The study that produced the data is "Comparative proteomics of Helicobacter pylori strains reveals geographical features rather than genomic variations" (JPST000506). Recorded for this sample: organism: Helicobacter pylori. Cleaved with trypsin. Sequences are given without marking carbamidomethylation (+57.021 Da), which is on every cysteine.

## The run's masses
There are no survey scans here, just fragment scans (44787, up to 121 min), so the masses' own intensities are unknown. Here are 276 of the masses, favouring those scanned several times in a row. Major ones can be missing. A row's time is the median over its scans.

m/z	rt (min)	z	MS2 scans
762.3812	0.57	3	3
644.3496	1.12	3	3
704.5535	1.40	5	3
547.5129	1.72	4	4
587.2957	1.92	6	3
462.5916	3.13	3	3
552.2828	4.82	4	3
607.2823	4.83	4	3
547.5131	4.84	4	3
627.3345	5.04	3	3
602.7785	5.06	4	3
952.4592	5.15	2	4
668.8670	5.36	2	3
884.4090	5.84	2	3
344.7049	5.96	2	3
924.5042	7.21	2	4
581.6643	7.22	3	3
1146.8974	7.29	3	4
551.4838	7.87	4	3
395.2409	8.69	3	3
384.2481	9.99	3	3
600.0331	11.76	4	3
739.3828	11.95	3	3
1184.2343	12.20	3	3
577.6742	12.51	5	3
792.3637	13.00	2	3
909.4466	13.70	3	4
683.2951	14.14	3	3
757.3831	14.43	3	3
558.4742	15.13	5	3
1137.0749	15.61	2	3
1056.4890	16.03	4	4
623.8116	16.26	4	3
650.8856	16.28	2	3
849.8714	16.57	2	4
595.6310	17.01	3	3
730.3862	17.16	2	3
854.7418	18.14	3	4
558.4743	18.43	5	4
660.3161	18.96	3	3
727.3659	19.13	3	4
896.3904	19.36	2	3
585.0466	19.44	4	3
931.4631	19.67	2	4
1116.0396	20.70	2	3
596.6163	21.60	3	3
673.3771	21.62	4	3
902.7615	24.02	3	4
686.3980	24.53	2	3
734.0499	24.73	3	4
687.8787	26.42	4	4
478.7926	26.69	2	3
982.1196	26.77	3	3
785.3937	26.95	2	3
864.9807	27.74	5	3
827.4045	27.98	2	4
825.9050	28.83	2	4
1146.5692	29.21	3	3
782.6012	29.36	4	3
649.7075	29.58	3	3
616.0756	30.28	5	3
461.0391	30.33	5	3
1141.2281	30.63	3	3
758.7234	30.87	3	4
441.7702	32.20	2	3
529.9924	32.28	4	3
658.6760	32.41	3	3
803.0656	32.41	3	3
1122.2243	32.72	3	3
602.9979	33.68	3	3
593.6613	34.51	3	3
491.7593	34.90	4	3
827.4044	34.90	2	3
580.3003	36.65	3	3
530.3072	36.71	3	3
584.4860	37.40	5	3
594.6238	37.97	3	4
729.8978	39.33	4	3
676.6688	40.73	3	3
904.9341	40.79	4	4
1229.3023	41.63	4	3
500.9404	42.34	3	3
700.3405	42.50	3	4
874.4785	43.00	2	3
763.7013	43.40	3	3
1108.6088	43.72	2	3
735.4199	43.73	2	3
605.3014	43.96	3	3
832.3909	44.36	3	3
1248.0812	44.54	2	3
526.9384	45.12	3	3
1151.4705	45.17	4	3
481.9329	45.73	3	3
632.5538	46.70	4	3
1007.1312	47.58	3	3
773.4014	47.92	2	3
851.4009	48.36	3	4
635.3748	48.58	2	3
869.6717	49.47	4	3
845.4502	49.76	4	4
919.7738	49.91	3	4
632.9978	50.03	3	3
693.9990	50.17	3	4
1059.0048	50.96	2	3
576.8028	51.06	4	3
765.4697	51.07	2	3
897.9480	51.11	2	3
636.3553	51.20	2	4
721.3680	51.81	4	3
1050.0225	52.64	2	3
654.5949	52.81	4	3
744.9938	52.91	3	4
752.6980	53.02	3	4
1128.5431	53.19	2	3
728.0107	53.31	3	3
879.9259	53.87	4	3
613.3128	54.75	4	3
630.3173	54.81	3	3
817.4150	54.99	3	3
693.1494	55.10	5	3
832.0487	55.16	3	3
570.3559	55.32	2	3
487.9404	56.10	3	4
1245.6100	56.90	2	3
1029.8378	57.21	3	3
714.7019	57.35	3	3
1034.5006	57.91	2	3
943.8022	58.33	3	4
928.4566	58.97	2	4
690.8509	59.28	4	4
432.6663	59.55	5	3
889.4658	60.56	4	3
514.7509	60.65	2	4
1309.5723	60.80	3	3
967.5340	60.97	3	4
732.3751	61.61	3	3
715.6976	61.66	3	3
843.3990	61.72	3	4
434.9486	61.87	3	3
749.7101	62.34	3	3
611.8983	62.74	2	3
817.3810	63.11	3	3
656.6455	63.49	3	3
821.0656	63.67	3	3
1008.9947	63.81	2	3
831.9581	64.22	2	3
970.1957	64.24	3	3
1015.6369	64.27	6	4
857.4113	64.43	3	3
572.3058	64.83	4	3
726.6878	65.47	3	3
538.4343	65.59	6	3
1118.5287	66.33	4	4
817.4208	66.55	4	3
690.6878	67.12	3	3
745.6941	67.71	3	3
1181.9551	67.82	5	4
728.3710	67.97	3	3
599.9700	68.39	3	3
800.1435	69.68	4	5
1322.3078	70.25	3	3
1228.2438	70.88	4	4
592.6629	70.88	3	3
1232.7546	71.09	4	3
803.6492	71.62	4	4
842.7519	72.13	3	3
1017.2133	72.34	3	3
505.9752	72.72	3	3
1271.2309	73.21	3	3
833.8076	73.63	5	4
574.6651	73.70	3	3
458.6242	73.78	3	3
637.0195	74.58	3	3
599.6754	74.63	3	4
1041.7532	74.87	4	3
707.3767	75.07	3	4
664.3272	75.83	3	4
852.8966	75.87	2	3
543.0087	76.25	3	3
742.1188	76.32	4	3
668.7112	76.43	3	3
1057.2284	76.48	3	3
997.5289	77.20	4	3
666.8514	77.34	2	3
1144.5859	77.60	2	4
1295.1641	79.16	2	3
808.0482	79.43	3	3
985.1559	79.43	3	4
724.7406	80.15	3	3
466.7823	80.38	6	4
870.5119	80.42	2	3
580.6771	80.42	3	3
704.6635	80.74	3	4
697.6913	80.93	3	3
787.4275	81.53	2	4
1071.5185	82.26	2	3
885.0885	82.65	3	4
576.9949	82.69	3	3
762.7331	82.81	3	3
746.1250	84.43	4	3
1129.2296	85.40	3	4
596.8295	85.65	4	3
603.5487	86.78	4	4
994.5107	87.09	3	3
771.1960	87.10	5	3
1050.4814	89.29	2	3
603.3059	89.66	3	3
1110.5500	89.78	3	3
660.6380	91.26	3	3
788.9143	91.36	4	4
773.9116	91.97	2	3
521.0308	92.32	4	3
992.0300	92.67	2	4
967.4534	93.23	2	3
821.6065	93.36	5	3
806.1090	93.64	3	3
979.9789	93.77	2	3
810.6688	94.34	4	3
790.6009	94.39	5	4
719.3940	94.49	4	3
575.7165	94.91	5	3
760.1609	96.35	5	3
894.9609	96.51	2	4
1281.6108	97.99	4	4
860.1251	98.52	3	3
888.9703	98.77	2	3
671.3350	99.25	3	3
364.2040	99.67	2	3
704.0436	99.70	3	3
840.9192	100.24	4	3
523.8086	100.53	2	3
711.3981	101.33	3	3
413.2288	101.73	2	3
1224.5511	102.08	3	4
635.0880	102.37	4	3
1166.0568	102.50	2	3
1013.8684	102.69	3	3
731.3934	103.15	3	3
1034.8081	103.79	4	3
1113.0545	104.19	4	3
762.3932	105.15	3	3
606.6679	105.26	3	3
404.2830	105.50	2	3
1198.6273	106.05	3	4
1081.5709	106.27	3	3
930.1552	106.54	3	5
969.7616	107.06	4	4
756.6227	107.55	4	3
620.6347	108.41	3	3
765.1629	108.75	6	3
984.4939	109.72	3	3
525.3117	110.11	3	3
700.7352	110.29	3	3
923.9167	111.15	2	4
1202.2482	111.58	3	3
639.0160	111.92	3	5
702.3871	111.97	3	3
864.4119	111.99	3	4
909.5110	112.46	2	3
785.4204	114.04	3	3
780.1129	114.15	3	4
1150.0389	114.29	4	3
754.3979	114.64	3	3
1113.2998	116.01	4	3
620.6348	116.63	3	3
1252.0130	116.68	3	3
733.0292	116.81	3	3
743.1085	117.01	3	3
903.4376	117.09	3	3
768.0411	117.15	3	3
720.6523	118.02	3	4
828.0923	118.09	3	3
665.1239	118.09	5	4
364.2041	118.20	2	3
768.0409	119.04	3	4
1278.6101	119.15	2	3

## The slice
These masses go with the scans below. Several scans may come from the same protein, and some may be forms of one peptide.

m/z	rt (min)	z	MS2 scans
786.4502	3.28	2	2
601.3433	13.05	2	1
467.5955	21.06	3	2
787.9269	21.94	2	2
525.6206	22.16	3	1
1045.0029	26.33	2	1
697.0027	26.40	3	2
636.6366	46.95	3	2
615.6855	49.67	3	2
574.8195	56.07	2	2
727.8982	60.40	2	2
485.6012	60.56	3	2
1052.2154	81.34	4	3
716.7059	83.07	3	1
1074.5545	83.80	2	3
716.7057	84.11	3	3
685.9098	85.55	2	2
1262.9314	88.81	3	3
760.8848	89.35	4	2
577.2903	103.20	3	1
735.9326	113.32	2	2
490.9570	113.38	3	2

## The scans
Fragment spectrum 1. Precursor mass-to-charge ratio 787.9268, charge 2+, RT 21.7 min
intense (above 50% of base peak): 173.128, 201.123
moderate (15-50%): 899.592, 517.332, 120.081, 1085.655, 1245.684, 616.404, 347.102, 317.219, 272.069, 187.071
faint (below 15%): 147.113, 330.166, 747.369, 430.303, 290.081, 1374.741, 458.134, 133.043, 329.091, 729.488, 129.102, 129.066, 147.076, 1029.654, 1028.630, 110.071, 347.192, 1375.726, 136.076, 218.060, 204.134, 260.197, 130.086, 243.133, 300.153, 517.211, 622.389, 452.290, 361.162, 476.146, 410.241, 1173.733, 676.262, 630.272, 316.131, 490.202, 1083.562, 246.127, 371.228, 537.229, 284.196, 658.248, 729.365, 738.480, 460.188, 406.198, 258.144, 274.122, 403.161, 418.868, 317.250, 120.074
Ions assigned:
m/z 147.113: y1 +K
m/z 260.197: y2 +L
m/z 317.219: y3 +G
m/z 430.303: y4 +L
m/z 517.332: y5 +S
m/z 616.404: y6 +V
m/z 729.488: y7 +I
m/z 899.592: y9 +IG
m/z 1028.630: y10 +E
m/z 1085.655: y11 +G
m/z 1245.684: y12 +C
m/z 1374.741: y13 +E
m/z 201.123: b2 +SL
m/z 330.166: b3 +E
m/z 490.202: b4 +C
m/z 676.262: b6 +GE
m/z 129.102: y1-18
m/z 130.086: y1-17
m/z 658.248: b6-18
m/z 173.128: a2
m/z 187.071: internal GE
m/z 218.060: internal CG
m/z 243.133: internal LE
m/z 258.144: internal SLG
m/z 272.069: internal EC-18
m/z 284.196: internal IGI
m/z 290.081: internal EC
m/z 300.153: internal GEI
m/z 329.091: internal ECG-18
m/z 347.102: internal ECG
m/z 371.228: internal SLGL
m/z 403.161: internal LEC
m/z 460.188: internal LECG
m/z 476.146: internal ECGE
m/z 133.043: Imm-C(cam)
m/z 1375.726: y13 M+1
Putative peptide: SLECGEIGIVSLGLK
ID confidence: very high
Other candidates: nothing close
Source protein: Elongation factor 4 (lepA, O25122)

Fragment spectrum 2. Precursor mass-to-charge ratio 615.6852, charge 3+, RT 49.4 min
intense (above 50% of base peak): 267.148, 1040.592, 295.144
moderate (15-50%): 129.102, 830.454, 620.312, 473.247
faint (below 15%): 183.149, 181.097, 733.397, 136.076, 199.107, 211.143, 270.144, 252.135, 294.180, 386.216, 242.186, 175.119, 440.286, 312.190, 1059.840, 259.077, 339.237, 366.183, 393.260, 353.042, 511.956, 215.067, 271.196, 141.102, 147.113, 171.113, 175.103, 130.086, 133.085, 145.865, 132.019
Ions assigned:
m/z 175.119: y1 +R
m/z 386.216: y3 +PN
m/z 473.247: y4 +S
m/z 620.312: y5 +F
m/z 733.397: y6 +L
m/z 830.454: y7 +P
m/z 1040.592: y9 +PL
m/z 295.144: b2 +FF
m/z 366.183: b3 +A
m/z 267.148: a2
m/z 171.113: internal PT-28
m/z 181.097: internal PT-18
m/z 183.149: internal PL-28
m/z 199.107: internal PT
m/z 211.143: internal PL
m/z 242.186: internal IK
m/z 252.135: internal APT-18
m/z 270.144: internal APT
m/z 294.180: internal PTI-18
m/z 312.190: internal PTI
m/z 339.237: internal IKP
m/z 440.286: internal PTIK
Putative peptide: FFAPTIKPLPLFSPNR
ID confidence: very high
Other candidates: nothing close
Source protein: Membrane protein (A0A6F8EMT0)

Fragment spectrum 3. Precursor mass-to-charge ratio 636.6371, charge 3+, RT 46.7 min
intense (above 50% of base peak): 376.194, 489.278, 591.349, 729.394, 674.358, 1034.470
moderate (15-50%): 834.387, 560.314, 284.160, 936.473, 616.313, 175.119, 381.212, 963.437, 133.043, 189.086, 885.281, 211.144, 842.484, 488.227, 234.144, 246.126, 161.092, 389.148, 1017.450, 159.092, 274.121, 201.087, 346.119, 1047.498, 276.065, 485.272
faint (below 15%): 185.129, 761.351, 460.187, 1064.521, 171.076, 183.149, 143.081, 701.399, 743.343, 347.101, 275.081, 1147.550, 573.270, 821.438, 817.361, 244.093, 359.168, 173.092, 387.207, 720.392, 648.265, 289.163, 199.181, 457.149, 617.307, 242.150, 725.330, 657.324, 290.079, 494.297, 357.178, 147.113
Ions assigned:
m/z 175.119: y1 +R
m/z 289.163: y2 +N
m/z 376.194: y3 +S
m/z 489.278: y4 +I
m/z 560.314: y5 +A
m/z 674.358: y6 +N
m/z 834.387: y7 +C
m/z 963.437: y8 +E
m/z 1034.470: y9 +A
m/z 1147.550: y10 +I
m/z 189.086: b2 +ST
m/z 648.265: b6
m/z 761.351: b7 +L
m/z 359.168: y3-17
m/z 817.361: y7-17
m/z 1017.450: y9-17
m/z 171.076: b2-18
m/z 284.160: b3-18
m/z 743.343: b7-18
m/z 161.092: a2
m/z 173.092: internal AE-28
m/z 185.129: internal LA
m/z 201.087: internal AE
m/z 246.126: internal CL-28
m/z 274.121: internal CL
m/z 275.081: internal CN
m/z 276.065: internal DC
m/z 290.079: internal EC
m/z 346.119: internal CNA
m/z 347.101: internal ADC
m/z 387.207: internal CLI
m/z 389.148: internal DCL
m/z 460.187: internal LADC
m/z 133.043: Imm-C(cam)
Putative peptide: STLADCLIAECNAISNR
ID confidence: very high
Other candidates: nothing close
Source protein: a variant or close relative of Elongation factor 4 (lepA, O25122)
Probably mixed in: KLQDMILQDTEPLFSK [z=3] - y1 147.113, y2 234.144, y3 381.212, b4 485.272, y4 494.297, y5 591.349, b5 616.313, y6 720.392, b6 729.394, y7 821.438, b7 842.484, y8 936.473, y9 1064.521

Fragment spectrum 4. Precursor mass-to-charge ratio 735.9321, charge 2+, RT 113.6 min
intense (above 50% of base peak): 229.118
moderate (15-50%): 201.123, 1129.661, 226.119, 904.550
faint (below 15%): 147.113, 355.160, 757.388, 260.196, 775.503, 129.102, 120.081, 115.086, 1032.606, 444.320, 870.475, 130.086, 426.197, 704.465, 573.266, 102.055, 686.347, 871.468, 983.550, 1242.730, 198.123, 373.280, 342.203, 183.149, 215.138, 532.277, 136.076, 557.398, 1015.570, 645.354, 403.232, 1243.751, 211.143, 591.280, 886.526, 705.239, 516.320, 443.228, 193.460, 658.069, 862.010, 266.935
Ions assigned:
m/z 147.113: y1 +K
m/z 260.196: y2 +L
m/z 373.280: y3 +I
m/z 444.320: y4 +A
m/z 557.398: y5 +L
m/z 704.465: y6 +F
m/z 775.503: y7 +A
m/z 904.550: y8 +E
m/z 1032.606: y9 +Q
m/z 1129.661: y10 +P
m/z 1242.730: y11 +L
m/z 229.118: b2 +VE
m/z 342.203: b3 +L
m/z 129.102: y1-18
m/z 130.086: y1-17
m/z 886.526: y8-18
m/z 1015.570: y9-17
m/z 201.123: a2
m/z 183.149: internal LP-28
m/z 198.123: internal PQ-28
m/z 211.143: internal LP
m/z 226.119: internal PQ
m/z 355.160: internal PQE
m/z 403.232: internal AFLA
m/z 426.197: internal PQEA
m/z 573.266: internal PQEAF
m/z 686.347: internal PQEAFL
m/z 102.055: Imm-E
m/z 120.081: Imm-F
m/z 1243.751: y11 M+1
Putative peptide: VELPQEAFLAILK
ID confidence: very high
Other candidates: nothing close
Source protein: Elongation factor 4 (lepA, O25122)

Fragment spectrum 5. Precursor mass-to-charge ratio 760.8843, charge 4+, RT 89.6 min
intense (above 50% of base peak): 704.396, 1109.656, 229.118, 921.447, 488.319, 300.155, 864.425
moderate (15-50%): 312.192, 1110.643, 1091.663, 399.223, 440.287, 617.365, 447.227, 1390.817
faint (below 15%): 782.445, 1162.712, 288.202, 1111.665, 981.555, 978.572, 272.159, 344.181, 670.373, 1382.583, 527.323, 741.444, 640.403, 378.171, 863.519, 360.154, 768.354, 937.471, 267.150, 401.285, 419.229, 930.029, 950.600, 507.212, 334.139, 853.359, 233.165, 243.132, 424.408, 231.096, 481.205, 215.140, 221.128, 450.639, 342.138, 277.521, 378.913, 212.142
Ions assigned:
m/z 288.202: y2 +LR
m/z 401.285: y3 +L
m/z 488.319: y4 +S
m/z 617.365: y5 +E
m/z 704.396: y6 +S
m/z 864.425: y7 +C
m/z 921.447: y8 +G
m/z 229.118: b2 +VE
m/z 399.223: b4 +VA
m/z 782.445: b7 +NRL
m/z 978.572: b9 +PV
m/z 1091.663: b10 +I
m/z 1390.817: b12 +WL
m/z 300.155: internal EVA
Putative peptide: VEVANRLPVIWLHMAECTGCSESLLR
ID confidence: very high
Other candidates: nothing close
Source protein: a variant or close relative of Ni/Fe hydrogenase (BIZ48_03020, A0A1Q9J9Y9)

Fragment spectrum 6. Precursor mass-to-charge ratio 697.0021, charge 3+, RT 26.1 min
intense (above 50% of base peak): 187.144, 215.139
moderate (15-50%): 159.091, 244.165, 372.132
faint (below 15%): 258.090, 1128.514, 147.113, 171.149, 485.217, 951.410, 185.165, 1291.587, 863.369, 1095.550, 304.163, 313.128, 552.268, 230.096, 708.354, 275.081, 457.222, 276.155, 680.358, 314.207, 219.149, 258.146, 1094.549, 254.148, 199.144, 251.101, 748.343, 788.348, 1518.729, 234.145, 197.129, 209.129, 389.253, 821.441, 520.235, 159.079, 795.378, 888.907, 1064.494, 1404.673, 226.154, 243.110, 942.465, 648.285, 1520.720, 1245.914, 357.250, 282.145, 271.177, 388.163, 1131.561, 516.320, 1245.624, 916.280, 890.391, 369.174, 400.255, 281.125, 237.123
Ions assigned:
m/z 147.113: y1 +K
m/z 276.155: y2 +E
m/z 552.268: y4 +FE
m/z 680.358: y5 +K
m/z 795.378: y6 +D
m/z 942.465: y7 +F
m/z 1128.514: y9 +GE
m/z 1291.587: y10 +Y
m/z 1404.673: y11 +L
m/z 1518.729: y12 +N
m/z 215.139: b2 +TL
m/z 314.207: b3 +V
m/z 258.146: y2-18
m/z 388.163: y3-17
m/z 197.129: b2-18
m/z 1520.720: b13-17
m/z 187.144: a2
m/z 230.096: internal PC-28
m/z 258.090: internal PC
m/z 275.081: internal CN
m/z 372.132: internal PCN
m/z 485.217: internal PCNL
m/z 520.235: internal EFDK
m/z 648.285: internal PCNLY
Putative peptide: TLVPCNLYGEFDKFEEK
ID confidence: very high
Other candidates: nothing close
Source protein: GDP-L-fucose synthase (fcl, A0AB36KGJ4)

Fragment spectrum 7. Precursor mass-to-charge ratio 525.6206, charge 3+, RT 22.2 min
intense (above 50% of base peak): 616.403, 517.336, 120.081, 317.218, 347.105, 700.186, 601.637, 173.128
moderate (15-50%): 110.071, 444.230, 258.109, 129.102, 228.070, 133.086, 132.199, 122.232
The same neutral mass as scan 1, in a different charge state and at about the same time. The peaks in common include scan 1's y3, y5 and y6.
Ions assigned:
m/z 317.218: y3 +GLK
m/z 517.336: y5 +SL
m/z 616.403: y6 +V
m/z 129.102: y1-18
m/z 173.128: a2
m/z 347.105: internal ECG
Putative peptide: SLECGEIGIVSLGLK
ID confidence: low
Other candidates: nothing close
Source protein: Elongation factor 4 (lepA, O25122), if the peptide is right

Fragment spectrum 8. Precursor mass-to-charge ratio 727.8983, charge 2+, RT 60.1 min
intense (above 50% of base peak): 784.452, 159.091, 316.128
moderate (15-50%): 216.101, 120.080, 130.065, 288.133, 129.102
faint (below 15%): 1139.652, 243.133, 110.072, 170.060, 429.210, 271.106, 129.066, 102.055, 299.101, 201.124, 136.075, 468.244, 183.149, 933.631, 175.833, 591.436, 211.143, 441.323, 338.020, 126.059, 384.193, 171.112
Ions assigned:
m/z 784.452: y7
m/z 1139.652: y10 +LEI
m/z 316.128: b2 +WE
m/z 429.210: b3 +L
m/z 129.102: y1-18
m/z 288.133: a2
m/z 171.112: internal GI
m/z 183.149: internal IP-28
m/z 211.143: internal IP
m/z 243.133: internal EL
m/z 468.244: internal PLEQ
m/z 102.055: Imm-E
m/z 159.091: Imm-W
Putative peptide: WELEIPLEQGIK
ID confidence: high
Other candidates: nothing close
Source protein: GDP-L-fucose synthase (fcl, A0AB36KGJ4)

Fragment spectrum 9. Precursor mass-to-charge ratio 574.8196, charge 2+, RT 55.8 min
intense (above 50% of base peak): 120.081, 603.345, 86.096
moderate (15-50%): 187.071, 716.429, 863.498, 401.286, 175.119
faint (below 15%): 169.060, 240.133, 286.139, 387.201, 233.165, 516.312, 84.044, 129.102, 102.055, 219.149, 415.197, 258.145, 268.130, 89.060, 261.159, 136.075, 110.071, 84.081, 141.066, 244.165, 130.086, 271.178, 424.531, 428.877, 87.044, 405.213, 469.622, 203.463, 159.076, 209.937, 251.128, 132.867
Ions assigned:
m/z 175.119: y1 +R
m/z 401.286: y3 +LL
m/z 516.312: y4 +D
m/z 603.345: y5 +S
m/z 716.429: y6 +L
m/z 863.498: y7 +F
m/z 187.071: b2 +EG
m/z 286.139: b3 +V
m/z 271.178: y2-17
m/z 169.060: b2-18
m/z 268.130: b3-18
m/z 415.197: b4-18
m/z 102.055: a1
m/z 159.076: a2
m/z 258.145: a3
m/z 233.165: internal FL-28
m/z 261.159: internal FL
m/z 84.044: Imm-E-18
m/z 86.096: Imm-L/I
m/z 120.081: Imm-F
Putative peptide: EGVFLSDLLR
ID confidence: very high
Other candidates: nothing close
Source protein: Ppx/GppA family phosphatase (F7218_00875, A0A7K1NYE7)

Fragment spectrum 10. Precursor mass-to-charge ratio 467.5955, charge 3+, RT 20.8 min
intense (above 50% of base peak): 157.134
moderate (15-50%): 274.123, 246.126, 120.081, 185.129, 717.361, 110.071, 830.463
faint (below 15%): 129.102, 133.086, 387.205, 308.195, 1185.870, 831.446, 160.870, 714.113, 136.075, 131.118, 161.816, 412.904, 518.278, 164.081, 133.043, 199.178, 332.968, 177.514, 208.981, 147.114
Ions assigned:
m/z 147.114: y1 +K
m/z 518.278: y4 +FSH
m/z 717.361: y6 +AQ
m/z 830.463: y7 +L
m/z 185.129: b2 +AI
m/z 129.102: y1-18
m/z 157.134: a2
m/z 246.126: internal IC-28
m/z 274.123: internal IC
m/z 387.205: internal IIC
m/z 110.071: Imm-H
m/z 120.081: Imm-F
m/z 133.043: Imm-C(cam)
Putative peptide: AIICLLAQFSHK
ID confidence: high
Other candidates: nothing close
Source protein: Ppx/GppA family phosphatase (F7218_00875, A0A7K1NYE7)

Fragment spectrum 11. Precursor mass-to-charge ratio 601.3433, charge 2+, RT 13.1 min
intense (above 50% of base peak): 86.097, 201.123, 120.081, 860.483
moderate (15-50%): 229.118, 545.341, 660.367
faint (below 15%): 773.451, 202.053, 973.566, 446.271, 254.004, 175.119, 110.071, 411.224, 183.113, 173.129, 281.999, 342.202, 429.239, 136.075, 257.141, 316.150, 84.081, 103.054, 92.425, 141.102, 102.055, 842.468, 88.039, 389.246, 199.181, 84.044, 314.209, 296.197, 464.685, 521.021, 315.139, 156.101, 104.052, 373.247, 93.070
Ions assigned:
m/z 175.119: y1 +R
m/z 446.271: y4 +GTI
m/z 545.341: y5 +V
m/z 660.367: y6 +D
m/z 773.451: y7 +L
m/z 860.483: y8 +S
m/z 973.566: y9 +I
m/z 229.118: b2 +DL
m/z 342.202: b3 +I
m/z 429.239: b4 +S
m/z 842.468: y8-18
m/z 411.224: b4-18
m/z 88.039: a1
m/z 201.123: a2
m/z 314.209: a3
m/z 316.150: internal SLD
m/z 86.097: Imm-L/I
Putative peptide: DLISLDVGTIR
ID confidence: very high
Other candidates: nothing close
Source protein: Ppx/GppA family phosphatase (F7218_00875, A0A7K1NYE7)

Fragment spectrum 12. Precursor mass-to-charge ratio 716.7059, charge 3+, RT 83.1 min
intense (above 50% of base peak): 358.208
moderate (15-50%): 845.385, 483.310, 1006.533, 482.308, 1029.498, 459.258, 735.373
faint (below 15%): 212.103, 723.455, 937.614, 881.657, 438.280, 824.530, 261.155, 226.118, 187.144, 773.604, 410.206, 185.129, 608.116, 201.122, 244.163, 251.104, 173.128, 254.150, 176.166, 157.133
Ions assigned:
m/z 261.155: y2 +NK
m/z 358.208: y3 +P
m/z 459.258: y4 +T
m/z 735.373: y6 +EF
m/z 1006.533: y9 +ASL
m/z 845.385: b8
m/z 1029.498: b10 +LA
m/z 410.206: b4-17
m/z 157.133: internal LA-28
m/z 173.128: internal SL-28
m/z 185.129: internal LA
m/z 201.122: internal SL
m/z 212.103: internal PN
Putative peptide: QIQGMSAELAIASLEFTPNK
ID confidence: high
Other candidates: nothing close
Source protein: a variant or close relative of Large ribosomal subunit protein uL22 (rplV, P56047)

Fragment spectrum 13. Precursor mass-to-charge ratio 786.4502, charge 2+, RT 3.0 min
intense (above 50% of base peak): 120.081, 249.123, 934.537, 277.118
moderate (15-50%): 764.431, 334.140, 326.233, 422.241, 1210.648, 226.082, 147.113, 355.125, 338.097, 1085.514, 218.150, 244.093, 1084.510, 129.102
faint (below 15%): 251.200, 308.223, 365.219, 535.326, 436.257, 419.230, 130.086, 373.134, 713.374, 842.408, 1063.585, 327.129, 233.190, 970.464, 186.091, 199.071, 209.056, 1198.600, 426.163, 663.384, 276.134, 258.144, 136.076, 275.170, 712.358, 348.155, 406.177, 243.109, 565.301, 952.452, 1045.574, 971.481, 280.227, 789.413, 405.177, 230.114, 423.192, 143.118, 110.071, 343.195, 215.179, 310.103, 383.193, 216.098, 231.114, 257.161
Ions assigned:
m/z 147.113: y1 +K
m/z 275.170: y2 +Q
m/z 713.374: b13^2+
m/z 129.102: y1-18
m/z 130.086: y1-17
m/z 257.161: y2-18
m/z 258.144: y2-17
Putative peptide: KACGLQIKIIDGQK
ID confidence: low
Other candidates: KPTKEEM[+15.9949]LPIIQK at M+1 [very low]
Source protein: Ppx/GppA family phosphatase (F7218_00875, A0A7K1NYE7), if the peptide is right
Probably mixed in: ENELNQEFEAFAK [z=2] - y2 218.150, b2 244.093, y3 365.219, b3 373.134, y4 436.257, y5 565.301, y6 712.358

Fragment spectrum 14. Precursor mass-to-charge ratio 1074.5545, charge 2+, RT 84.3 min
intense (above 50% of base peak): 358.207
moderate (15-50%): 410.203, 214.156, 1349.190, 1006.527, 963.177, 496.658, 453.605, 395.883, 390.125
Ions assigned:
m/z 358.207: y3 +PNK
m/z 1006.527: y9
m/z 410.203: b4-17
m/z 214.156: a2
Putative peptide: QIQGMSAELAIASLEFTPNK
ID confidence: low
Other candidates: nothing close
Source protein: a variant or close relative of Large ribosomal subunit protein uL22 (rplV, P56047), if the peptide is right

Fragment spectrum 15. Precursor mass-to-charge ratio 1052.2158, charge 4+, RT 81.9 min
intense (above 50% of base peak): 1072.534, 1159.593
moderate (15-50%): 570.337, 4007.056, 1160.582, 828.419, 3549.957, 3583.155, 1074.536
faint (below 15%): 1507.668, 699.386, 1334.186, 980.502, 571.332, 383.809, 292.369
Ions assigned:
m/z 570.337: y5
m/z 699.386: y6 +E
m/z 828.419: y7 +E
m/z 1072.534: y9 +PF
m/z 1159.593: y10 +S
m/z 571.332: y5 M+1
m/z 1160.582: y10 M+1
Putative peptide: FNSHTSWPIGAGHGCIGCSEPNFWDTMSPFEEPLANR
ID confidence: low
Other candidates: nothing close
Source protein: Ni/Fe hydrogenase (BIZ48_03020, A0A1Q9J9Y9), if the peptide is right

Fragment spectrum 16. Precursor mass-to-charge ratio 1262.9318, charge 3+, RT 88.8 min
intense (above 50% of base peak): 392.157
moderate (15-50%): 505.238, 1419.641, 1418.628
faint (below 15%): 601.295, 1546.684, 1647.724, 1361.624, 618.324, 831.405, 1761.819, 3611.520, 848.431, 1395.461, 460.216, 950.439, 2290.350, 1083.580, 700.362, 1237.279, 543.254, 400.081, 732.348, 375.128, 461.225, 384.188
Ions assigned:
m/z 950.439: y8
m/z 1361.624: y12
m/z 1418.628: y13 +G
m/z 1546.684: y14 +Q
m/z 1647.724: y15 +T
m/z 392.157: b3 +NNY
m/z 505.238: b4 +I
m/z 618.324: b5 +L
m/z 848.431: b7 +MV
m/z 375.128: b3-17
m/z 601.295: b5-17
m/z 732.348: b6-17
m/z 831.405: b7-17
m/z 384.188: internal PQGT
m/z 1419.641: y13 M+1
Putative peptide: NNYILMVEGGIPQGTEYFLTQGPNAETGAEECRK
ID confidence: high
Other candidates: nothing close
Source protein: Ni/Fe hydrogenase (BIZ48_03020, A0A1Q9J9Y9)

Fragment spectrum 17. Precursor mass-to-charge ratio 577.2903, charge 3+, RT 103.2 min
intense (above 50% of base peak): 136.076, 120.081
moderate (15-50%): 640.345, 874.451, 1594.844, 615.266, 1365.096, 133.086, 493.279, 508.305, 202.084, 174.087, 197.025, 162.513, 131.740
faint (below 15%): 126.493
Ions assigned:
m/z 493.279: y4
m/z 640.345: y5 +F
m/z 874.451: y7 +AY
m/z 202.084: b2 +NS
m/z 615.266: b6
m/z 174.087: a2
m/z 120.081: Imm-F
m/z 136.076: Imm-Y
Putative peptide: NSLADNIQAYFFQAK
ID confidence: high
Other candidates: nothing close
Source protein: Rod shape-determining protein MreC (BIZ48_04285, A0A1Q9J964)

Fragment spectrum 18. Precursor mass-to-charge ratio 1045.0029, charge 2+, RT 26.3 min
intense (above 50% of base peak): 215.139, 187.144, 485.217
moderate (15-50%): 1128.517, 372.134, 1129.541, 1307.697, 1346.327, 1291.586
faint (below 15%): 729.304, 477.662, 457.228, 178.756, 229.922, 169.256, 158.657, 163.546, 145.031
Same neutral mass as scan 6, at another charge and at about the same time. Recurring here: that scan's b2, y9 and y10.
Ions assigned:
m/z 1128.517: y9
m/z 1291.586: y10 +Y
m/z 215.139: b2 +TL
m/z 1129.541: b10-18
m/z 187.144: a2
m/z 372.134: internal PCN
m/z 485.217: internal PCNL
Putative peptide: TLVPCNLYGEFDKFEEK
ID confidence: low
Other candidates: nothing close
Source protein: GDP-L-fucose synthase (fcl, A0AB36KGJ4), if the peptide is right

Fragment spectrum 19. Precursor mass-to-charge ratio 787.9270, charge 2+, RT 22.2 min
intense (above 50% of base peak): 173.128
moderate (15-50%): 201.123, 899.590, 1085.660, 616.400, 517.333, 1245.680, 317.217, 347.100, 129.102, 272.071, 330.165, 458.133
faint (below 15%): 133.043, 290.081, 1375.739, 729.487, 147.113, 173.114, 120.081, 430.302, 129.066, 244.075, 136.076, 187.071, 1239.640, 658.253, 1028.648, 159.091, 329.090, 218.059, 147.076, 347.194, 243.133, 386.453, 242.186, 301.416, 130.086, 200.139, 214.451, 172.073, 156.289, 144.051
The same precursor as scan 1. The peaks in common include that scan's y3, y4, y5, y6, y7, y9, y11 and y12.
Ions assigned:
m/z 147.113: y1 +K
m/z 317.217: y3 +GL
m/z 430.302: y4 +L
m/z 517.333: y5 +S
m/z 616.400: y6 +V
m/z 729.487: y7 +I
m/z 899.590: y9 +IG
m/z 1085.660: y11 +GE
m/z 1245.680: y12 +C
m/z 201.123: b2 +SL
m/z 330.165: b3 +E
m/z 129.102: y1-18
m/z 130.086: y1-17
m/z 242.186: y2-18
m/z 658.253: b6-18
m/z 173.128: a2
m/z 187.071: internal GE
m/z 218.059: internal CG
m/z 243.133: internal LE
m/z 272.071: internal EC-18
m/z 290.081: internal EC
m/z 329.090: internal ECG-18
m/z 347.100: internal ECG
m/z 133.043: Imm-C(cam)
Putative peptide: SLECGEIGIVSLGLK
ID confidence: very high
Other candidates: nothing close
Source protein: Elongation factor 4 (lepA, O25122)

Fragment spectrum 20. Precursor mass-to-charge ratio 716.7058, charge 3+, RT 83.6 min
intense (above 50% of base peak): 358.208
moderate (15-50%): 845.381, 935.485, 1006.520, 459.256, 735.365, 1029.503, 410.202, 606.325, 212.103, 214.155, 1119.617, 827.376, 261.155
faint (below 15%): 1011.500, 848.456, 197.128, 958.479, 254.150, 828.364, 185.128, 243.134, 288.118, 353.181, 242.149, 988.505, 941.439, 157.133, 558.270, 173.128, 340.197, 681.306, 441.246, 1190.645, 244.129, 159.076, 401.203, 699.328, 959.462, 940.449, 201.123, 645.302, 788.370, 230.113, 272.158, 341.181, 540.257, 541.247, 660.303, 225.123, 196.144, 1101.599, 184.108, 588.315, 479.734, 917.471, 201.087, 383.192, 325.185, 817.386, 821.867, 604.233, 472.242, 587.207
The same precursor as scan 12. The peaks in common include that scan's b8, b10, y2, y3, y4, y6 and y9.
Ions assigned:
m/z 261.155: y2 +NK
m/z 358.208: y3 +P
m/z 459.256: y4 +T
m/z 606.325: y5 +F
m/z 735.365: y6 +E
m/z 848.456: y7 +L
m/z 935.485: y8 +S
m/z 1006.520: y9 +A
m/z 1190.645: y11 +AI
m/z 242.149: b2 +QI
m/z 558.270: b5 +QGM
m/z 645.302: b6 +S
m/z 845.381: b8 +AE
m/z 1029.503: b10 +LA
m/z 244.129: y2-17
m/z 340.197: y3-18
m/z 341.181: y3-17
m/z 441.246: y4-18
m/z 588.315: y5-18
m/z 917.471: y8-18
m/z 988.505: y9-18
m/z 1101.599: y10-18
m/z 225.123: b2-17
m/z 353.181: b3-17
m/z 410.202: b4-17
m/z 540.257: b5-18
m/z 541.247: b5-17
m/z 827.376: b8-18
m/z 940.449: b9-18
m/z 941.439: b9-17
m/z 1011.500: b10-18
m/z 214.155: a2
m/z 817.386: a8
m/z 157.133: internal LA-28
m/z 159.076: internal SA
m/z 173.128: internal SL-28
m/z 184.108: internal PN-28
m/z 185.128: internal LA
m/z 201.087: internal AE
m/z 201.123: internal SL
m/z 212.103: internal PN
m/z 243.134: internal EL
m/z 254.150: internal IAS-18
m/z 272.158: internal IAS
m/z 288.118: internal SAE
m/z 401.203: internal SAEL
Putative peptide: QIQGMSAELAIASLEFTPNK
ID confidence: very high
Other candidates: nothing close
Source protein: a variant or close relative of Large ribosomal subunit protein uL22 (rplV, P56047)

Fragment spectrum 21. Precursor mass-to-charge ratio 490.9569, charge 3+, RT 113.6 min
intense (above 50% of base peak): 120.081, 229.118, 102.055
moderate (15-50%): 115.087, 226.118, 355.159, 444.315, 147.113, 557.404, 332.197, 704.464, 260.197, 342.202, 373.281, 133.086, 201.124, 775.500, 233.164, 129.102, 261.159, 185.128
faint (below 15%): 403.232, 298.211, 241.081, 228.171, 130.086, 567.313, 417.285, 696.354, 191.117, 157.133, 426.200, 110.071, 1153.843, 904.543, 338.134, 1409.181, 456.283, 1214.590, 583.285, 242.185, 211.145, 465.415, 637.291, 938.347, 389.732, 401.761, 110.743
The same neutral mass as scan 4, at another charge and at about the same time. The peaks in common include that scan's y1, y2, y3, y4, y5, y6, y7 and y8.
Ions assigned:
m/z 147.113: y1 +K
m/z 260.197: y2 +L
m/z 373.281: y3 +I
m/z 444.315: y4 +A
m/z 557.404: y5 +L
m/z 704.464: y6 +F
m/z 775.500: y7 +A
m/z 904.543: y8 +E
m/z 229.118: b2 +VE
m/z 342.202: b3 +L
m/z 567.313: b5 +PQ
m/z 696.354: b6 +E
m/z 129.102: y1-18
m/z 130.086: y1-17
m/z 242.185: y2-18
m/z 201.124: a2
m/z 157.133: internal LA-28
m/z 185.128: internal LA
m/z 211.145: internal LP
m/z 226.118: internal PQ
m/z 233.164: internal FL-28
m/z 261.159: internal FL
m/z 298.211: internal LAI
m/z 332.197: internal AFL
m/z 355.159: internal PQE
m/z 403.232: internal AFLA
m/z 426.200: internal PQEA
m/z 102.055: Imm-E
m/z 120.081: Imm-F
Putative peptide: VELPQEAFLAILK
ID confidence: very high
Other candidates: nothing close
Source protein: Elongation factor 4 (lepA, O25122)

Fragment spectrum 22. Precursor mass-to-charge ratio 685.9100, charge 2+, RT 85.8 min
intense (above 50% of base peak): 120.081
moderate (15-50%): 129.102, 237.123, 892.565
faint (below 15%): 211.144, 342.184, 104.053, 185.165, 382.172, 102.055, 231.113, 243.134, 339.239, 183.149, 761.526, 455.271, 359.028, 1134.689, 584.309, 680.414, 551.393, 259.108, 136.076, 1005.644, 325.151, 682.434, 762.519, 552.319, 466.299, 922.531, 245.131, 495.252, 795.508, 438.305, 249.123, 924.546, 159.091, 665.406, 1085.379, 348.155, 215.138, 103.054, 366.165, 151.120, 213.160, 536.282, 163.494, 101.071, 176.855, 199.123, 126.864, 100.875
Ions assigned:
m/z 237.123: y2 +FA
m/z 366.165: y3 +E
m/z 213.160: b2 +LV
m/z 438.305: b4 +KP
m/z 551.393: b5 +I
m/z 761.526: b7 +PL
m/z 892.565: b8 +M
m/z 1005.644: b9 +I
m/z 1134.689: b10 +E
m/z 348.155: y3-18
m/z 185.165: a2
m/z 183.149: internal PI-28
m/z 211.144: internal PI
m/z 215.138: internal IE-28
m/z 243.134: internal IE
m/z 245.131: internal LM
m/z 339.239: internal KPI
m/z 342.184: internal PLM
m/z 455.271: internal IPLM
m/z 552.319: internal PIPLM
m/z 584.309: internal PLMIE
m/z 665.406: internal PIPLMI
m/z 102.055: Imm-E
m/z 104.053: Imm-M
m/z 120.081: Imm-F
m/z 762.519: b7 M+1
Putative peptide: LVKPIPLMIEFA
ID confidence: very high
Other candidates: nothing close
Source protein: Ppx/GppA family phosphatase (F7218_00875, A0A7K1NYE7)

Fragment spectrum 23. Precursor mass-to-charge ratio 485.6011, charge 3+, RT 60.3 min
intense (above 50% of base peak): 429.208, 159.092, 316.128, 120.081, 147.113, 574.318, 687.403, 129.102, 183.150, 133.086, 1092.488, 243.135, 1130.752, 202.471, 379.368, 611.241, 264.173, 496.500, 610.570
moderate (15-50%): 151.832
Ions assigned:
m/z 147.113: y1 +K
m/z 574.318: y5
m/z 687.403: y6 +L
m/z 316.128: b2 +WE
m/z 429.208: b3 +L
m/z 129.102: y1-18
m/z 159.092: Imm-W
Putative peptide: WELEIPLEQGIK
ID confidence: high
Other candidates: nothing close
Source protein: GDP-L-fucose synthase (fcl, A0AB36KGJ4)

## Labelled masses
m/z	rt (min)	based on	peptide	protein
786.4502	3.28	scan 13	KACGLQIKIIDGQK (uncertain)	Ppx/GppA family phosphatase (A0A7K1NYE7), if the peptide is right
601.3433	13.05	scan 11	DLISLDVGTIR	Ppx/GppA family phosphatase (A0A7K1NYE7)
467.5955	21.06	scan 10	AIICLLAQFSHK	Ppx/GppA family phosphatase (A0A7K1NYE7)
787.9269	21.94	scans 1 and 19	SLECGEIGIVSLGLK	lepA
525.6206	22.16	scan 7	SLECGEIGIVSLGLK (uncertain)	lepA, if the peptide is right
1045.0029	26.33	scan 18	TLVPCNLYGEFDKFEEK (uncertain)	fcl, if the peptide is right
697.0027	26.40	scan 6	TLVPCNLYGEFDKFEEK	fcl
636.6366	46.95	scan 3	STLADCLIAECNAISNR	a variant or close relative of lepA
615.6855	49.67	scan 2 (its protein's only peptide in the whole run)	FFAPTIKPLPLFSPNR	Membrane protein (A0A6F8EMT0) (rests on one peptide)
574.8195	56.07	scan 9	EGVFLSDLLR	Ppx/GppA family phosphatase (A0A7K1NYE7)
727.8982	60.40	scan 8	WELEIPLEQGIK	fcl
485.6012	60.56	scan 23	WELEIPLEQGIK	fcl
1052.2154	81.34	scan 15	FNSHTSWPIGAGHGCIGCSEPNFWDTMSPFEEPLANR (uncertain)	Ni/Fe hydrogenase (A0A1Q9J9Y9), if the peptide is right
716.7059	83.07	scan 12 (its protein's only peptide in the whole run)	QIQGMSAELAIASLEFTPNK	a variant or close relative of rplV (rests on one peptide)
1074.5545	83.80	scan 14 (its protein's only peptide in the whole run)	QIQGMSAELAIASLEFTPNK (uncertain)	a variant or close relative of rplV, if the peptide is right (rests on one peptide)
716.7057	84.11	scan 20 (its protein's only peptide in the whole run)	QIQGMSAELAIASLEFTPNK	a variant or close relative of rplV (rests on one peptide)
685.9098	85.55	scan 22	LVKPIPLMIEFA	Ppx/GppA family phosphatase (A0A7K1NYE7)
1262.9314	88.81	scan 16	NNYILMVEGGIPQGTEYFLTQGPNAETGAEECRK	Ni/Fe hydrogenase (A0A1Q9J9Y9)
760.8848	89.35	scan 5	VEVANRLPVIWLHMAECTGCSESLLR	a variant or close relative of Ni/Fe hydrogenase (A0A1Q9J9Y9)
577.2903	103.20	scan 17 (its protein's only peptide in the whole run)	NSLADNIQAYFFQAK	Rod shape-determining protein MreC (A0A1Q9J964) (rests on one peptide)
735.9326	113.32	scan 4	VELPQEAFLAILK	lepA
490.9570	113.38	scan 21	VELPQEAFLAILK	lepA

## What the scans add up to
- Scans 1, 3, 4, 19 and 21: 3 peptides of Elongation factor 4 (lepA, O25122) or of its close relatives. Scan 7 may belong here too.
- Scans 5 and 16: 2 peptides of Ni/Fe hydrogenase (BIZ48_03020, A0A1Q9J9Y9) or of its close relatives. Scan 15 may belong here too.
- Scans 6, 8 and 23: 2 peptides of GDP-L-fucose synthase (fcl, A0AB36KGJ4). These scans cover residues 160-176 and 287-298 of its 312 residues. Scan 18 may belong here too.
- Scans 9, 10, 11 and 22: 4 peptides of Ppx/GppA family phosphatase (F7218_00875, A0A7K1NYE7). These scans cover residues 154-164, 288-297, 393-404 and 473-484 of its 484 residues. Scan 13 may belong here too.